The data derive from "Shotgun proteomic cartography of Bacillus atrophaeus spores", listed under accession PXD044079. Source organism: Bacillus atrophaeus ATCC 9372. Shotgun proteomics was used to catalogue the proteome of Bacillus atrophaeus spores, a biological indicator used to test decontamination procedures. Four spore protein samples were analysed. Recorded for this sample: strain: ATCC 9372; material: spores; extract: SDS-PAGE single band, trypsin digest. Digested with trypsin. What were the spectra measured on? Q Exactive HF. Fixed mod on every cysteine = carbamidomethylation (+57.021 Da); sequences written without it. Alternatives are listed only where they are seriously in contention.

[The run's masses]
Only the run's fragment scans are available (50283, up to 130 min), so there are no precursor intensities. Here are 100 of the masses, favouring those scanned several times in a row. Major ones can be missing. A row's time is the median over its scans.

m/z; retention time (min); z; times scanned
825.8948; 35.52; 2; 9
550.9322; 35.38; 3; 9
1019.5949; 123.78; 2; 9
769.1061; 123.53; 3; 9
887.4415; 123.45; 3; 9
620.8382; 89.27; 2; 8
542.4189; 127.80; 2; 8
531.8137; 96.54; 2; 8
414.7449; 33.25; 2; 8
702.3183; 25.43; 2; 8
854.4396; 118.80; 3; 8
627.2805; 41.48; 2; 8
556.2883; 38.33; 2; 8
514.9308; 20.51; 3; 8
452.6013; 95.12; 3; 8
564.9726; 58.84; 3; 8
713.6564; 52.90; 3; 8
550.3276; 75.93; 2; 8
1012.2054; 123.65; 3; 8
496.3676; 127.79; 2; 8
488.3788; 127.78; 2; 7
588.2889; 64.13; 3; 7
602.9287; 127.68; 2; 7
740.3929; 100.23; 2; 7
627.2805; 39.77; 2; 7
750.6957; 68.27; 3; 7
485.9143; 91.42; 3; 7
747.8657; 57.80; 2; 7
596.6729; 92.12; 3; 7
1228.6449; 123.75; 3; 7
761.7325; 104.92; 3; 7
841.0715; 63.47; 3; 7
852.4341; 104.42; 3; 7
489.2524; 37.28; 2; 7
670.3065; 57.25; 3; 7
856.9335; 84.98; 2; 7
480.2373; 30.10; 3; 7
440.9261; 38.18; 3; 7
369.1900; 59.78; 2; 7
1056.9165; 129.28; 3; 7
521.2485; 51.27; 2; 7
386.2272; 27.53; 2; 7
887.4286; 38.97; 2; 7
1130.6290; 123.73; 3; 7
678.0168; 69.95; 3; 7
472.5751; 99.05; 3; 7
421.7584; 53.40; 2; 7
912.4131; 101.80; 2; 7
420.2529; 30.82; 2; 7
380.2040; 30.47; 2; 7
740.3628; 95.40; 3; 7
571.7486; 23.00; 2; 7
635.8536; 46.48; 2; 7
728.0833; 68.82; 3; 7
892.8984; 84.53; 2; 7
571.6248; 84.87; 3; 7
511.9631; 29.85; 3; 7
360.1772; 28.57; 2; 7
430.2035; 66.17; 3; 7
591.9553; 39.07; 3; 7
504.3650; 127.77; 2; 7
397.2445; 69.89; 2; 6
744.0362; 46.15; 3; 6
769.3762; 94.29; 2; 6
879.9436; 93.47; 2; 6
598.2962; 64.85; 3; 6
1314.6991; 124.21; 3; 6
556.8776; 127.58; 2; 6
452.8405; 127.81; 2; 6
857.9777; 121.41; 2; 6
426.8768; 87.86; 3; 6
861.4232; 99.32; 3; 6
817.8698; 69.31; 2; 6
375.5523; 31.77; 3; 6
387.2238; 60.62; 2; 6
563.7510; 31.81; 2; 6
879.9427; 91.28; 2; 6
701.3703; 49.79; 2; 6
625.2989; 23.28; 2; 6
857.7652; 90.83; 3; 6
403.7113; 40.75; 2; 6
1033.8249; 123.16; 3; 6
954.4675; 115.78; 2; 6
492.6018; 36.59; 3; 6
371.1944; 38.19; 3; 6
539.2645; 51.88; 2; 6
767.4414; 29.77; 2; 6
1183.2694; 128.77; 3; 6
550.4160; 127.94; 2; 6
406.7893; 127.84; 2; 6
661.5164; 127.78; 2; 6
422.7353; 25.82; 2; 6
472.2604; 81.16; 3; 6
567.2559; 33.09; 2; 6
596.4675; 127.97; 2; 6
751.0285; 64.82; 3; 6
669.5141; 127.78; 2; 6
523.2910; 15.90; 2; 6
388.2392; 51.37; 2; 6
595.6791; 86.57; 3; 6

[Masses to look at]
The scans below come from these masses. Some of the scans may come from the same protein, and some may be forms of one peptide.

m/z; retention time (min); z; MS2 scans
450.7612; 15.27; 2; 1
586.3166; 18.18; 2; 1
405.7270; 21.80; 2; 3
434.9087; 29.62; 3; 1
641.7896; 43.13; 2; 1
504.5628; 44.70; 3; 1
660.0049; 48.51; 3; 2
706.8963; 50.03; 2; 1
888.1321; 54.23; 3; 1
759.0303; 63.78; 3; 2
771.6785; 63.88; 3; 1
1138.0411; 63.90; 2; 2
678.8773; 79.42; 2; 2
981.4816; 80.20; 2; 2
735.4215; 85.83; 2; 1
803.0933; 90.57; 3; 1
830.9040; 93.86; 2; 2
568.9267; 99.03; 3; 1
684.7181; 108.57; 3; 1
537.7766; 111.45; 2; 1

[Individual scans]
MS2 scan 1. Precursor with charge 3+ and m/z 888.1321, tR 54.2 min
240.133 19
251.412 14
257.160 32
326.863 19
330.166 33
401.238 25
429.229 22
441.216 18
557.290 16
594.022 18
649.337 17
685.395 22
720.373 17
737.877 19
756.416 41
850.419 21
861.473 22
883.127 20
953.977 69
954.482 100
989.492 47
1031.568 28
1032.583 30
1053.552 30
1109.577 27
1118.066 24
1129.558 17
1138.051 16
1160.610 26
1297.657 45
Sequence: ITDVQKAPNGQNVHEGLVESGTLQK (high)
Peak assignments:
861.473: y(8)
1031.568: y(10)
1160.610: y(11)
1297.657: y(12)
649.337: y(12)++
953.977: y(18)++
989.492: y(19)++
1053.552: y(20)++
330.166: b(3)
429.229: b(4)
557.290: b(5)
685.395: b(6)
756.416: b(7)
1138.051: b(22)++
257.160: y(2)-H2O
1129.558: b(22)-NH3++
401.238: a(4)
954.482: y(18)++ isotope

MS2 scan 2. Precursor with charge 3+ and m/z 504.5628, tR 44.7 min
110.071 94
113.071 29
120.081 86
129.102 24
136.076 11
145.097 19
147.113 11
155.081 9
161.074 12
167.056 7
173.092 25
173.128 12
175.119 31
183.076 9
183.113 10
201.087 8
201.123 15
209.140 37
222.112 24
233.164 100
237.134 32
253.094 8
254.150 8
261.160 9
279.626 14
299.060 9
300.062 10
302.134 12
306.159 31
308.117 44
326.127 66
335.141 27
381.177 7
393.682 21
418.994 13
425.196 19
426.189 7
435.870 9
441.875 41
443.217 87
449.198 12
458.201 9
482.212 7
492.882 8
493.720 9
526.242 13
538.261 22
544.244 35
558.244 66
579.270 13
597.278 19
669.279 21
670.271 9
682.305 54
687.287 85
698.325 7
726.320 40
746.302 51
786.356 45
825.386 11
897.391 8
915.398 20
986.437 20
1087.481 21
Sequence: GMHVTAEVEDHMR (very high)
Peak assignments:
175.119: y(1)
306.159: y(2)
443.217: y(3)
222.112: y(3)++
558.244: y(4)
279.626: y(4)++
687.287: y(5)
786.356: y(6)
393.682: y(6)++
915.398: y(7)
458.201: y(7)++
986.437: y(8)
493.720: y(8)++
1087.481: y(9)
544.244: y(9)++
441.875: y(11)+++
326.127: b(3)
425.196: b(4)
526.242: b(5)
597.278: b(6)
726.320: b(7)
825.386: b(8)
669.279: b(12)++
426.189: y(3)-NH3
335.141: y(5)-H2O++
897.391: y(7)-H2O
449.198: y(7)-H2O++
308.117: b(3)-H2O
579.270: b(6)-H2O
161.074: a(2)
698.325: a(7)
145.097: int. TA-CO
155.081: int. TA-H2O
173.092: int. TA
173.128: int. VT-CO
183.076: int. AE-H2O
183.113: int. VT-H2O
201.087: int. AE
201.123: int. VT
209.140: int. HV-CO
237.134: int. HV
253.094: int. DH
302.134: int. TAE
110.071: imm(H)

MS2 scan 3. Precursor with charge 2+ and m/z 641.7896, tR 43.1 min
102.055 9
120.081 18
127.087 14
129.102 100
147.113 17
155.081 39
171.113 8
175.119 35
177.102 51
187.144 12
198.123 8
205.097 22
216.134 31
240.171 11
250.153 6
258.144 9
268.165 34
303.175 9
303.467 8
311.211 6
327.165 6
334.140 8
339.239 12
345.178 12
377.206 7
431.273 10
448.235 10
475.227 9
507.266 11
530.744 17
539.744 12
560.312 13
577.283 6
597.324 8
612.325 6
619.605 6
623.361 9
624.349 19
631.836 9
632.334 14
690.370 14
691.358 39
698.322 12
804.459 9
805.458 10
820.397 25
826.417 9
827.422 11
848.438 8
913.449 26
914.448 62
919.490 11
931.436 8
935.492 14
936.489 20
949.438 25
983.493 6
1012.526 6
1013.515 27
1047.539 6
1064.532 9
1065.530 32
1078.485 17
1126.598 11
Sequence: GFEEEMEKQR (very high)
Peak assignments:
175.119: y(1)
303.175: y(2)
431.273: y(3)
560.312: y(4)
691.358: y(5)
820.397: y(6)
949.438: y(7)
475.227: y(7)++
1078.485: y(8)
539.744: y(8)++
205.097: b(2)
334.140: b(3)
931.436: y(7)-H2O
530.744: y(8)-H2O++
177.102: a(2)
102.055: imm(E)
120.081: imm(F)

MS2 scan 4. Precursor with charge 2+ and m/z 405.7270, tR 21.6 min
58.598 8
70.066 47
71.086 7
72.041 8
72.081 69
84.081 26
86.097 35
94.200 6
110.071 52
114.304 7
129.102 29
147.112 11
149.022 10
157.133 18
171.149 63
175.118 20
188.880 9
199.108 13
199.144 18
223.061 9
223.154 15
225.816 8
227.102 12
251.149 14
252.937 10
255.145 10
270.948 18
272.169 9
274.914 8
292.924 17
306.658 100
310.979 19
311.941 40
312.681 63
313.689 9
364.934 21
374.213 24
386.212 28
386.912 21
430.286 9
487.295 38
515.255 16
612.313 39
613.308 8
Sequence: VVPENPR (very high)
Peak assignments:
175.118: y(1)
272.169: y(2)
386.212: y(3)
515.255: y(4)
612.313: y(5)
306.658: y(5)++
199.144: b(2)
255.145: y(2)-NH3
171.149: a(2)
199.108: int. PE-CO
227.102: int. PE
70.066: imm(P)
72.081: imm(V)

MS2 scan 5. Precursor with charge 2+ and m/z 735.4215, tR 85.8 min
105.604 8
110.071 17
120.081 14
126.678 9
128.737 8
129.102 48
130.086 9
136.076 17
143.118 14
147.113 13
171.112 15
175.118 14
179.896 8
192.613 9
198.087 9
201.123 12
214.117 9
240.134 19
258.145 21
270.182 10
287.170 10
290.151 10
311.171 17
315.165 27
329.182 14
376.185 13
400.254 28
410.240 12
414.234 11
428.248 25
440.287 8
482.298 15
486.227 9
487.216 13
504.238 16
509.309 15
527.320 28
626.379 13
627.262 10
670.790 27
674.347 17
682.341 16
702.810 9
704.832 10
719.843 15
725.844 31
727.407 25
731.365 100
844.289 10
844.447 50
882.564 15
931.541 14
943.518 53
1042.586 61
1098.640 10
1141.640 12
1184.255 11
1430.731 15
Sequence: LGSAVVVLGAVQNDK (very high)
Peak assignments:
147.113: y(1)
376.185: y(3)
504.238: y(4)
674.347: y(6)
731.365: y(7)
844.447: y(8)
943.518: y(9)
1042.586: y(10)
1141.640: y(11)
171.112: b(2)
258.145: b(3)
329.182: b(4)
428.248: b(5)
527.320: b(6)
626.379: b(7)
129.102: y(1)-H2O
130.086: y(1)-NH3
486.227: y(4)-H2O
487.216: y(4)-NH3
240.134: b(3)-H2O
311.171: b(4)-H2O
410.240: b(5)-H2O
509.309: b(6)-H2O
143.118: a(2)
400.254: a(5)
270.182: int. AVV
315.165: int. GSAV

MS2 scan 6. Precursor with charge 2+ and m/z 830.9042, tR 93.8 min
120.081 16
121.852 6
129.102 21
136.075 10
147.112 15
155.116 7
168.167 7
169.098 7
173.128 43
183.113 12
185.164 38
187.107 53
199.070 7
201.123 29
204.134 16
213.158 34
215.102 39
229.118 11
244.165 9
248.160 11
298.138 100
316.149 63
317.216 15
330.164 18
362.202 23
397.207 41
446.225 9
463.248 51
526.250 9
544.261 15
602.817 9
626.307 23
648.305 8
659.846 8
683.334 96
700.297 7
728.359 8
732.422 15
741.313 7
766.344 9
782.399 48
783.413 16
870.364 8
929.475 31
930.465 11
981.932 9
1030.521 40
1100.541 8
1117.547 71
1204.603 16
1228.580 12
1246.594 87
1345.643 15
Sequence: DVTVESTFVGYTNTK (very high)
Peak assignments:
147.112: y(1)
248.160: y(2)
362.202: y(3)
463.248: y(4)
626.307: y(5)
683.334: y(6)
782.399: y(7)
929.475: y(8)
1030.521: y(9)
1117.547: y(10)
1246.594: y(11)
1345.643: y(12)
215.102: b(2)
316.149: b(3)
544.261: b(5)
129.102: y(1)-H2O
446.225: y(4)-NH3
1228.580: y(11)-H2O
298.138: b(3)-H2O
397.207: b(4)-H2O
526.250: b(5)-H2O
187.107: a(2)
173.128: int. VT-CO
183.113: int. VT-H2O
201.123: int. VT
229.118: int. VE
330.164: int. TVE
120.081: imm(F)
136.075: imm(Y)

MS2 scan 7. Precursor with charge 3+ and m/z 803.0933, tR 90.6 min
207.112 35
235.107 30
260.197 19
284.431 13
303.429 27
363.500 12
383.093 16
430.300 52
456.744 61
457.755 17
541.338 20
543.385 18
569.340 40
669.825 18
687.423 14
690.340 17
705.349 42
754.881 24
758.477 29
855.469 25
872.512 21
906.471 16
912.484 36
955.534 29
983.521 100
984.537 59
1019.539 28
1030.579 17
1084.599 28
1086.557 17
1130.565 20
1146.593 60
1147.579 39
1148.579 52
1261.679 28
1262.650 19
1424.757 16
Sequence: RIEAVTGQGAYLEM[+15.9949]NSQIGLLK (very high)
Peak assignments:
260.197: y(2)
430.300: y(4)
543.385: y(5)
758.477: y(7)
872.512: y(8)
1019.539: y(9)
1148.579: y(10)
1261.679: y(11)
1424.757: y(12)
569.340: b(5)
855.469: b(8)
912.484: b(9)
456.744: b(9)++
983.521: b(10)
1146.593: b(11)
1084.599: y(10)-CH4SO
1130.565: y(10)-H2O
955.534: a(10)
207.112: int. AY-CO
235.107: int. AY

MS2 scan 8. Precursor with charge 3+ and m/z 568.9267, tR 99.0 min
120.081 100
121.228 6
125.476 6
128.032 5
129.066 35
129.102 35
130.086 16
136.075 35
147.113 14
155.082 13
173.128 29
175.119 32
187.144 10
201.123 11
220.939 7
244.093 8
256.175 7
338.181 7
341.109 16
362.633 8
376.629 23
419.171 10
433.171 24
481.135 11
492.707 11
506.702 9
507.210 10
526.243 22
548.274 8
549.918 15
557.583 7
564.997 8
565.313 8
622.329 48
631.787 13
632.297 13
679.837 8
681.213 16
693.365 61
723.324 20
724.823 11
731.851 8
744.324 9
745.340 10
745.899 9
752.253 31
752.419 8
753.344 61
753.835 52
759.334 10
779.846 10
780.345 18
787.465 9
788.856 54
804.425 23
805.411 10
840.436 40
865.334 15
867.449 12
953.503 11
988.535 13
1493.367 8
Sequence: DVADM[+15.9949]M[+15.9949]GISQSYISR (low)
Peak assignments:
175.119: y(1)
840.436: y(7)
953.503: y(8)
752.253: b(7)
865.334: b(8)
136.075: imm(Y)

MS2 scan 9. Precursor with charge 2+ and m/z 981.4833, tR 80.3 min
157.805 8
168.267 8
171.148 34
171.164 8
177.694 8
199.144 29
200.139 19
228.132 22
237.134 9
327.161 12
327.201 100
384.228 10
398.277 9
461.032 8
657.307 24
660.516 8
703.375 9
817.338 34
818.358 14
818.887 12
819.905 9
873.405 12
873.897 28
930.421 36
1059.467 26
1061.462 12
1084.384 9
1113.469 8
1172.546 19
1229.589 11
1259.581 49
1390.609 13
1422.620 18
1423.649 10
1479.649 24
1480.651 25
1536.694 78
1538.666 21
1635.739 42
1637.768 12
Sequence: VVQVGGYSLELCGGCHVK (very high)
Peak assignments:
657.307: y(6)
817.338: y(7)
930.421: y(8)
1059.467: y(9)
1172.546: y(10)
1259.581: y(11)
1422.620: y(12)
1479.649: y(13)
1536.694: y(14)
1635.739: y(15)
199.144: b(2)
327.201: b(3)
703.375: b(7)
873.405: y(16)-H2O++
873.897: y(16)-NH3++
171.148: a(2)
200.139: int. VQ-CO
228.132: int. VQ
237.134: int. HV
1480.651: y(13) isotope

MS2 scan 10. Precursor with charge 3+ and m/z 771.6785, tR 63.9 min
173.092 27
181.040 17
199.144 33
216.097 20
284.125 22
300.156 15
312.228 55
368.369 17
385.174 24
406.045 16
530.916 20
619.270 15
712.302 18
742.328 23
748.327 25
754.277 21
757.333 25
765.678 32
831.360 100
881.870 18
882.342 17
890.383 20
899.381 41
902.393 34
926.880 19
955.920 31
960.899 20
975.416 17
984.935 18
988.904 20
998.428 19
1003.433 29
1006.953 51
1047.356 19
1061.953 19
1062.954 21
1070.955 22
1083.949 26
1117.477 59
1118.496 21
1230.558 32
Sequence: ATETISSEAYGQDDVKNTAFK and a calcium ion in place of two protons (+37.947 Da), position not fixed by the fragments (low)
Peak assignments:
712.302: y(12)++
899.381: y(16)++
955.920: y(17)++
1070.955: y(19)++
173.092: b(2)
1083.949: b(20)++
890.383: y(16)-H2O++
1061.953: y(19)-H2O++
284.125: b(3)-H2O
385.174: b(4)-H2O
765.678: p-H2O+++

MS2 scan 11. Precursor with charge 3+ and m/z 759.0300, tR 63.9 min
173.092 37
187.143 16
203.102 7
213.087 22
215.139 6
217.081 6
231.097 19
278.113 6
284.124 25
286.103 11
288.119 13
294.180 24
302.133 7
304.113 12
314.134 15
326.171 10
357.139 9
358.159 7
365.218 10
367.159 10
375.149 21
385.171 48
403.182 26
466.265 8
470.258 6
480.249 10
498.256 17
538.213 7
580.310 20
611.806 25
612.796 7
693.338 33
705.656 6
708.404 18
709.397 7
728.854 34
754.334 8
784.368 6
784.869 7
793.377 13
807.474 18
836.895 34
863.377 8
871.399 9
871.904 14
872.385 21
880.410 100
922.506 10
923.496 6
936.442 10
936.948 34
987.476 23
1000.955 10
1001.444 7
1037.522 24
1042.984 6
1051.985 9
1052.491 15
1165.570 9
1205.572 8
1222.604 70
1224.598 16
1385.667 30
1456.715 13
Sequence: ATETISSEAYGQDDVKNTAFK (very high)
Peak assignments:
294.180: y(2)
365.218: y(3)
466.265: y(4)
580.310: y(5)
708.404: y(6)
807.474: y(7)
922.506: y(8)
1037.522: y(9)
1222.604: y(11)
611.806: y(11)++
1385.667: y(12)
693.338: y(12)++
1456.715: y(13)
728.854: y(13)++
793.377: y(14)++
836.895: y(15)++
880.410: y(16)++
936.948: y(17)++
987.476: y(18)++
1051.985: y(19)++
173.092: b(2)
302.133: b(3)
403.182: b(4)
1205.572: y(11)-NH3
784.368: y(14)-H2O++
784.869: y(14)-NH3++
871.399: y(16)-H2O++
871.904: y(16)-NH3++
1042.984: y(19)-H2O++
284.124: b(3)-H2O
385.171: b(4)-H2O
498.256: b(5)-H2O
187.143: int. TI-CO
203.102: int. TE-CO
213.087: int. TE-H2O
215.139: int. TI
217.081: int. SE
231.097: int. TE
286.103: int. SSE-H2O
288.119: int. SEA
304.113: int. SSE
375.149: int. SSEA
1052.491: y(19)++ isotope

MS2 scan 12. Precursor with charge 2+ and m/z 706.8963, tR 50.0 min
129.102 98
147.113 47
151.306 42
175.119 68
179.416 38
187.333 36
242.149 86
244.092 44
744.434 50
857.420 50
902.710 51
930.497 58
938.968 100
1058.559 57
Sequence: VAALQADLKEAQR (high)
Peak assignments:
175.119: y(1)
744.434: y(6)
930.497: y(8)
1058.559: y(9)
242.149: b(3)

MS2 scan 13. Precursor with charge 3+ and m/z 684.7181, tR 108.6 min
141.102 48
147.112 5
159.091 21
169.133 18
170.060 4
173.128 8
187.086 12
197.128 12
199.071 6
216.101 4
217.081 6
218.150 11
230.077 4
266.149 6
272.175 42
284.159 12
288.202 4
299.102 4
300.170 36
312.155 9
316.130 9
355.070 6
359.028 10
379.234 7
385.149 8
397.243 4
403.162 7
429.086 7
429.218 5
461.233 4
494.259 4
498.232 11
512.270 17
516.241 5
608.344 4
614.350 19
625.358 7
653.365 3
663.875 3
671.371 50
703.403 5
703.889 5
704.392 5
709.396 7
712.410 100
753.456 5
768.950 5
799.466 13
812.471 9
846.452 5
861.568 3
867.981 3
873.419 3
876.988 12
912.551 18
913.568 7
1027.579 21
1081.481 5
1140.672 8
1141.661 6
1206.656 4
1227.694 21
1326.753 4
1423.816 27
Sequence: IWESIPVSIDLKPINEAK (very high)
Peak assignments:
147.112: y(1)
218.150: y(2)
461.233: y(4)
671.371: y(6)
799.466: y(7)
912.551: y(8)
1027.579: y(9)
1140.672: y(10)
1227.694: y(11)
614.350: y(11)++
1326.753: y(12)
663.875: y(12)++
1423.816: y(13)
712.410: y(13)++
768.950: y(14)++
812.471: y(15)++
876.988: y(16)++
300.170: b(2)
429.218: b(3)
516.241: b(4)
653.365: y(6)-H2O
703.403: y(13)-H2O++
703.889: y(13)-NH3++
867.981: y(16)-H2O++
498.232: b(4)-H2O
272.175: a(2)
169.133: int. PV-CO
197.128: int. PV
199.071: int. ES-H2O
217.081: int. ES
266.149: int. PVS-H2O
284.159: int. PVS
316.130: int. WE
385.149: int. WES-H2O
397.243: int. SIPV
403.162: int. WES
512.270: int. PVSID
625.358: int. PVSIDL
159.091: imm(W)
704.392: y(13)-NH3++ isotope

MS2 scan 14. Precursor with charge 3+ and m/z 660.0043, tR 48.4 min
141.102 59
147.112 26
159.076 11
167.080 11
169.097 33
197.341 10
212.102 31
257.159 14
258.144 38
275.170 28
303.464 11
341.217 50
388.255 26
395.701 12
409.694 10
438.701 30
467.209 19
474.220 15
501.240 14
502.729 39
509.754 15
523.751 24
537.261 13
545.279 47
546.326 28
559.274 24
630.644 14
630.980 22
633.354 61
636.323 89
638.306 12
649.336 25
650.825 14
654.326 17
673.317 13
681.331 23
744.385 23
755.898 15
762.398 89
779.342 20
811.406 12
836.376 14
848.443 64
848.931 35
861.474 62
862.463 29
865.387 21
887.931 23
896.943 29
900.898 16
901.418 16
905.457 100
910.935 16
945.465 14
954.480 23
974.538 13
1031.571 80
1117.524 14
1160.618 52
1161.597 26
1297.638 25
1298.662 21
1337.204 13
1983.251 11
Compared with scan 1, the neutral mass is about 684.38 Da lighter. The peaks in common include that scan's y(8), y(10), y(11) and y(12)++.
Sequence: APNGQNVHEGLVESGTLQK (very high)
Peak assignments:
147.112: y(1)
275.170: y(2)
388.255: y(3)
546.326: y(5)
633.354: y(6)
762.398: y(7)
861.474: y(8)
974.538: y(9)
1031.571: y(10)
1160.618: y(11)
649.336: y(12)++
755.898: y(14)++
848.443: y(16)++
905.457: y(17)++
636.323: y(18)+++
169.097: b(2)
681.331: b(7)
409.694: b(8)++
474.220: b(9)++
502.729: b(10)++
1117.524: b(11)
559.274: b(11)++
673.317: b(13)++
257.159: y(2)-H2O
258.144: y(2)-NH3
744.385: y(7)-H2O
811.406: y(15)-NH3++
896.943: y(17)-NH3++
945.465: y(18)-NH3++
141.102: a(2)
654.326: p-NH3+++
159.076: int. GT
212.102: int. PN

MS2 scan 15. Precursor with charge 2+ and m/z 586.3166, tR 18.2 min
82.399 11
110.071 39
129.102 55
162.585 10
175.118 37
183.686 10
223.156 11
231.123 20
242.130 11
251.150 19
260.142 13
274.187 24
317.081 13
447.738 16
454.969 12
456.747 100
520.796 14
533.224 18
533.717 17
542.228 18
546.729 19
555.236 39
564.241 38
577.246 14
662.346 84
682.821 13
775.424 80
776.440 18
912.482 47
Sequence: MKHLTSAEVR (very high)
Peak assignments:
175.118: y(1)
274.187: y(2)
662.346: y(6)
775.424: y(7)
912.482: y(8)
456.747: y(8)++
520.796: y(9)++
260.142: b(2)
447.738: y(8)-H2O++
242.130: b(2)-H2O
223.156: int. HL-CO
251.150: int. HL
110.071: imm(H)

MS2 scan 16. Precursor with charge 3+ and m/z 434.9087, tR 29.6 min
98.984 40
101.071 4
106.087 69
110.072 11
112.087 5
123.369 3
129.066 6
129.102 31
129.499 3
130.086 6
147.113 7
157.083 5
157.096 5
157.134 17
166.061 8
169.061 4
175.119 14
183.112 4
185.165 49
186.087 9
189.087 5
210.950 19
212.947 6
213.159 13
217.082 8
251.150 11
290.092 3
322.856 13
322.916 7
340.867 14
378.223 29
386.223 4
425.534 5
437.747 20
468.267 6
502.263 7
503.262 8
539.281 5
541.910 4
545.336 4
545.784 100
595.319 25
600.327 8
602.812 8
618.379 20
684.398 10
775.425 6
Sequence: IVSESGIGAGTRR (high)
Peak assignments:
175.119: y(1)
437.747: y(9)++
502.263: y(10)++
545.784: y(11)++
595.319: y(12)++
213.159: b(2)
600.327: y(6)-NH3
185.165: a(2)
186.087: int. GAG
112.087: imm(R-NH3)

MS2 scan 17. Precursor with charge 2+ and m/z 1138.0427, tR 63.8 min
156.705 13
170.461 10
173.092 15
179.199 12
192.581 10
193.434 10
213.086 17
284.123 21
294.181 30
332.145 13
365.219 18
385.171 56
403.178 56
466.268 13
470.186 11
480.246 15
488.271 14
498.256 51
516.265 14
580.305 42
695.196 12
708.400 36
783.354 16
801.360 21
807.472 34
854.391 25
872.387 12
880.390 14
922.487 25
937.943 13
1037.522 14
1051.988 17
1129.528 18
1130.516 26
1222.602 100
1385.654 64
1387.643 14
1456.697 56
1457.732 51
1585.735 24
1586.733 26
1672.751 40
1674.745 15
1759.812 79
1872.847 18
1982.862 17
The same neutral mass as scan 11, in a different charge state and at about the same time. Shared peaks include that scan's y(6), y(7), y(8), y(9), y(11), y(12), y(13) and y(19)++.
Sequence: ATETISSEAYGQDDVKNTAFK (very high)
Peak assignments:
294.181: y(2)
365.219: y(3)
466.268: y(4)
580.305: y(5)
708.400: y(6)
807.472: y(7)
922.487: y(8)
1037.522: y(9)
1222.602: y(11)
1385.654: y(12)
1456.697: y(13)
1585.735: y(14)
1672.751: y(15)
1759.812: y(16)
1051.988: y(19)++
173.092: b(2)
403.178: b(4)
516.265: b(5)
284.123: b(3)-H2O
385.171: b(4)-H2O
498.256: b(5)-H2O
801.360: b(8)-H2O
872.387: b(9)-H2O
488.271: a(5)
1129.528: p-NH3++
332.145: int. TET
1586.733: y(14) isotope

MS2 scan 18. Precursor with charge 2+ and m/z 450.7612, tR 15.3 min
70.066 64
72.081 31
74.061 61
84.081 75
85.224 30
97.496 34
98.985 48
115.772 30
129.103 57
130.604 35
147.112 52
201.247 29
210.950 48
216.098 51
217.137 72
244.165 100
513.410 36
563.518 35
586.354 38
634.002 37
Sequence: TNVKDVPK (very high)
Peak assignments:
147.112: y(1)
244.165: y(2)
586.354: y(5)
216.098: b(2)
129.103: y(1)-H2O
74.061: a(1)
70.066: imm(P)
72.081: imm(V)
84.081: imm(K-NH3)

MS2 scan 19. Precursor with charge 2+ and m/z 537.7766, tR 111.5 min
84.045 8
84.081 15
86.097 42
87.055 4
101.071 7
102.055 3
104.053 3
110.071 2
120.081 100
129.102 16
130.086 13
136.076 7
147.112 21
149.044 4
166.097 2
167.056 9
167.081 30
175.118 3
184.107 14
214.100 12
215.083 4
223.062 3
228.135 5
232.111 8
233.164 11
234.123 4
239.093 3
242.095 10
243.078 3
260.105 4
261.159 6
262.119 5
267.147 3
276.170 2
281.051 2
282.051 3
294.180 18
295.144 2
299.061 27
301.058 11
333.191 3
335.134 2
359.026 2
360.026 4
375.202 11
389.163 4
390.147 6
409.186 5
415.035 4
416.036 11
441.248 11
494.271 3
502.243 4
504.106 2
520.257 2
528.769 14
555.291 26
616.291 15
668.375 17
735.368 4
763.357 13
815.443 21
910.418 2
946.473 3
Sequence: QMFLNFFK (very high)
Peak assignments:
147.112: y(1)
294.180: y(2)
441.248: y(3)
555.291: y(4)
668.375: y(5)
815.443: y(6)
260.105: b(2)
520.257: b(4)
129.102: y(1)-H2O
130.086: y(1)-NH3
276.170: y(2)-H2O
242.095: b(2)-H2O
243.078: b(2)-NH3
389.163: b(3)-H2O
390.147: b(3)-NH3
502.243: b(4)-H2O
616.291: b(5)-H2O
763.357: b(6)-H2O
910.418: b(7)-H2O
101.071: a(1)
232.111: a(2)
528.769: p-H2O++
228.135: int. LN
233.164: int. FL-CO
234.123: int. NF-CO
261.159: int. FL
262.119: int. NF
267.147: int. FF-CO
295.144: int. FF
375.202: int. FLN
409.186: int. NFF
84.045: imm(Q-NH3)
84.081: imm(K-NH3)
86.097: imm(L/I)
87.055: imm(N)
104.053: imm(M)
120.081: imm(F)

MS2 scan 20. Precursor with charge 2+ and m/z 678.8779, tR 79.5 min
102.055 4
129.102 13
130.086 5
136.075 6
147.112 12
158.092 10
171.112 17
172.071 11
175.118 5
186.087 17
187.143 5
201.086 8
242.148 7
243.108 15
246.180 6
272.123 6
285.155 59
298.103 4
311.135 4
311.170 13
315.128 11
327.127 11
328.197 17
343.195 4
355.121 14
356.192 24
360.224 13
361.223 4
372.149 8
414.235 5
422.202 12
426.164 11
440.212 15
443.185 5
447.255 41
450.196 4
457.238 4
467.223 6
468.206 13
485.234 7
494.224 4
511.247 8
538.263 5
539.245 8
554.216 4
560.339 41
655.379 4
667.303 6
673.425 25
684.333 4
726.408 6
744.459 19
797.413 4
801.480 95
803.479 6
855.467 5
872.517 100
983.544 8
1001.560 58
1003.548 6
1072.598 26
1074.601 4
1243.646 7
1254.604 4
Sequence: LGNAEAGAILSNVK (very high)
Peak assignments:
147.112: y(1)
246.180: y(2)
360.224: y(3)
447.255: y(4)
560.339: y(5)
673.425: y(6)
744.459: y(7)
801.480: y(8)
872.517: y(9)
1001.560: y(10)
1072.598: y(11)
171.112: b(2)
285.155: b(3)
356.192: b(4)
485.234: b(5)
684.333: b(8)
797.413: b(9)
129.102: y(1)-H2O
130.086: y(1)-NH3
343.195: y(3)-NH3
983.544: y(10)-H2O
467.223: b(5)-H2O
468.206: b(5)-NH3
538.263: b(6)-H2O
539.245: b(6)-NH3
667.303: b(8)-NH3
328.197: a(4)
457.238: a(5)
158.092: int. NA-CO
172.071: int. GN
186.087: int. NA
201.086: int. AE
242.148: int. GAI
243.108: int. GNA
272.123: int. AEA
315.128: int. NAE
372.149: int. GNAE
414.235: int. LSNV
102.055: imm(E)

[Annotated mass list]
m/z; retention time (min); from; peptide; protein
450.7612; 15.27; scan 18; TNVKDVPK; alaS
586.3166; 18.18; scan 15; MKHLTSAEVR; alaS
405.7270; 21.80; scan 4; VVPENPR; alaS
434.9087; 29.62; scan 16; IVSESGIGAGTRR; alaS
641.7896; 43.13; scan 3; GFEEEMEKQR; alaS
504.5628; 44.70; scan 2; GMHVTAEVEDHMR; alaS
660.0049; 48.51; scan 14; APNGQNVHEGLVESGTLQK; alaS
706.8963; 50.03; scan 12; VAALQADLKEAQR; alaS
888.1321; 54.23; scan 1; ITDVQKAPNGQNVHEGLVESGTLQK; alaS
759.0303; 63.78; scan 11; ATETISSEAYGQDDVKNTAFK; alaS
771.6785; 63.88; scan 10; ATETISSEAYGQDDVKNTAFK + a calcium ion in place of two protons (+37.947 Da) (site open) (only a guess); alaS, if the peptide is right
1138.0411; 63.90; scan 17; ATETISSEAYGQDDVKNTAFK; alaS
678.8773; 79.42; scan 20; LGNAEAGAILSNVK; alaS
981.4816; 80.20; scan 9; VVQVGGYSLELCGGCHVK; alaS
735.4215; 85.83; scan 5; LGSAVVVLGAVQNDK; alaS
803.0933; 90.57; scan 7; RIEAVTGQGAYLEM[+15.9949]NSQIGLLK; alaS
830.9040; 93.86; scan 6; DVTVESTFVGYTNTK; alaS
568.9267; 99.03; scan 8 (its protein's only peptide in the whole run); DVADM[+15.9949]M[+15.9949]GISQSYISR (uncertain); RNA polymerase sigma factor (A0ABM5LW18), if the peptide is right (rests on one peptide)
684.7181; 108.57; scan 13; IWESIPVSIDLKPINEAK; alaS
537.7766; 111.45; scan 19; QMFLNFFK; alaS

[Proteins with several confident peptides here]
- Scans 1, 2, 3, 4, 5, 6, 7, 9, 11, 12, 13, 14, 15, 16, 17, 18, 19 and 20: 17 peptides of Alanine--tRNA ligase (alaS, A0ABN3ZBS1). These scans cover residues 1-18, 56-62, 256-276, 421-430, 452-466, 522-559, 622-639, 657-674, 684-717, 725-732, 734-746, 755-768 and 799-813 of its 878 residues. Scan 10 may belong here too.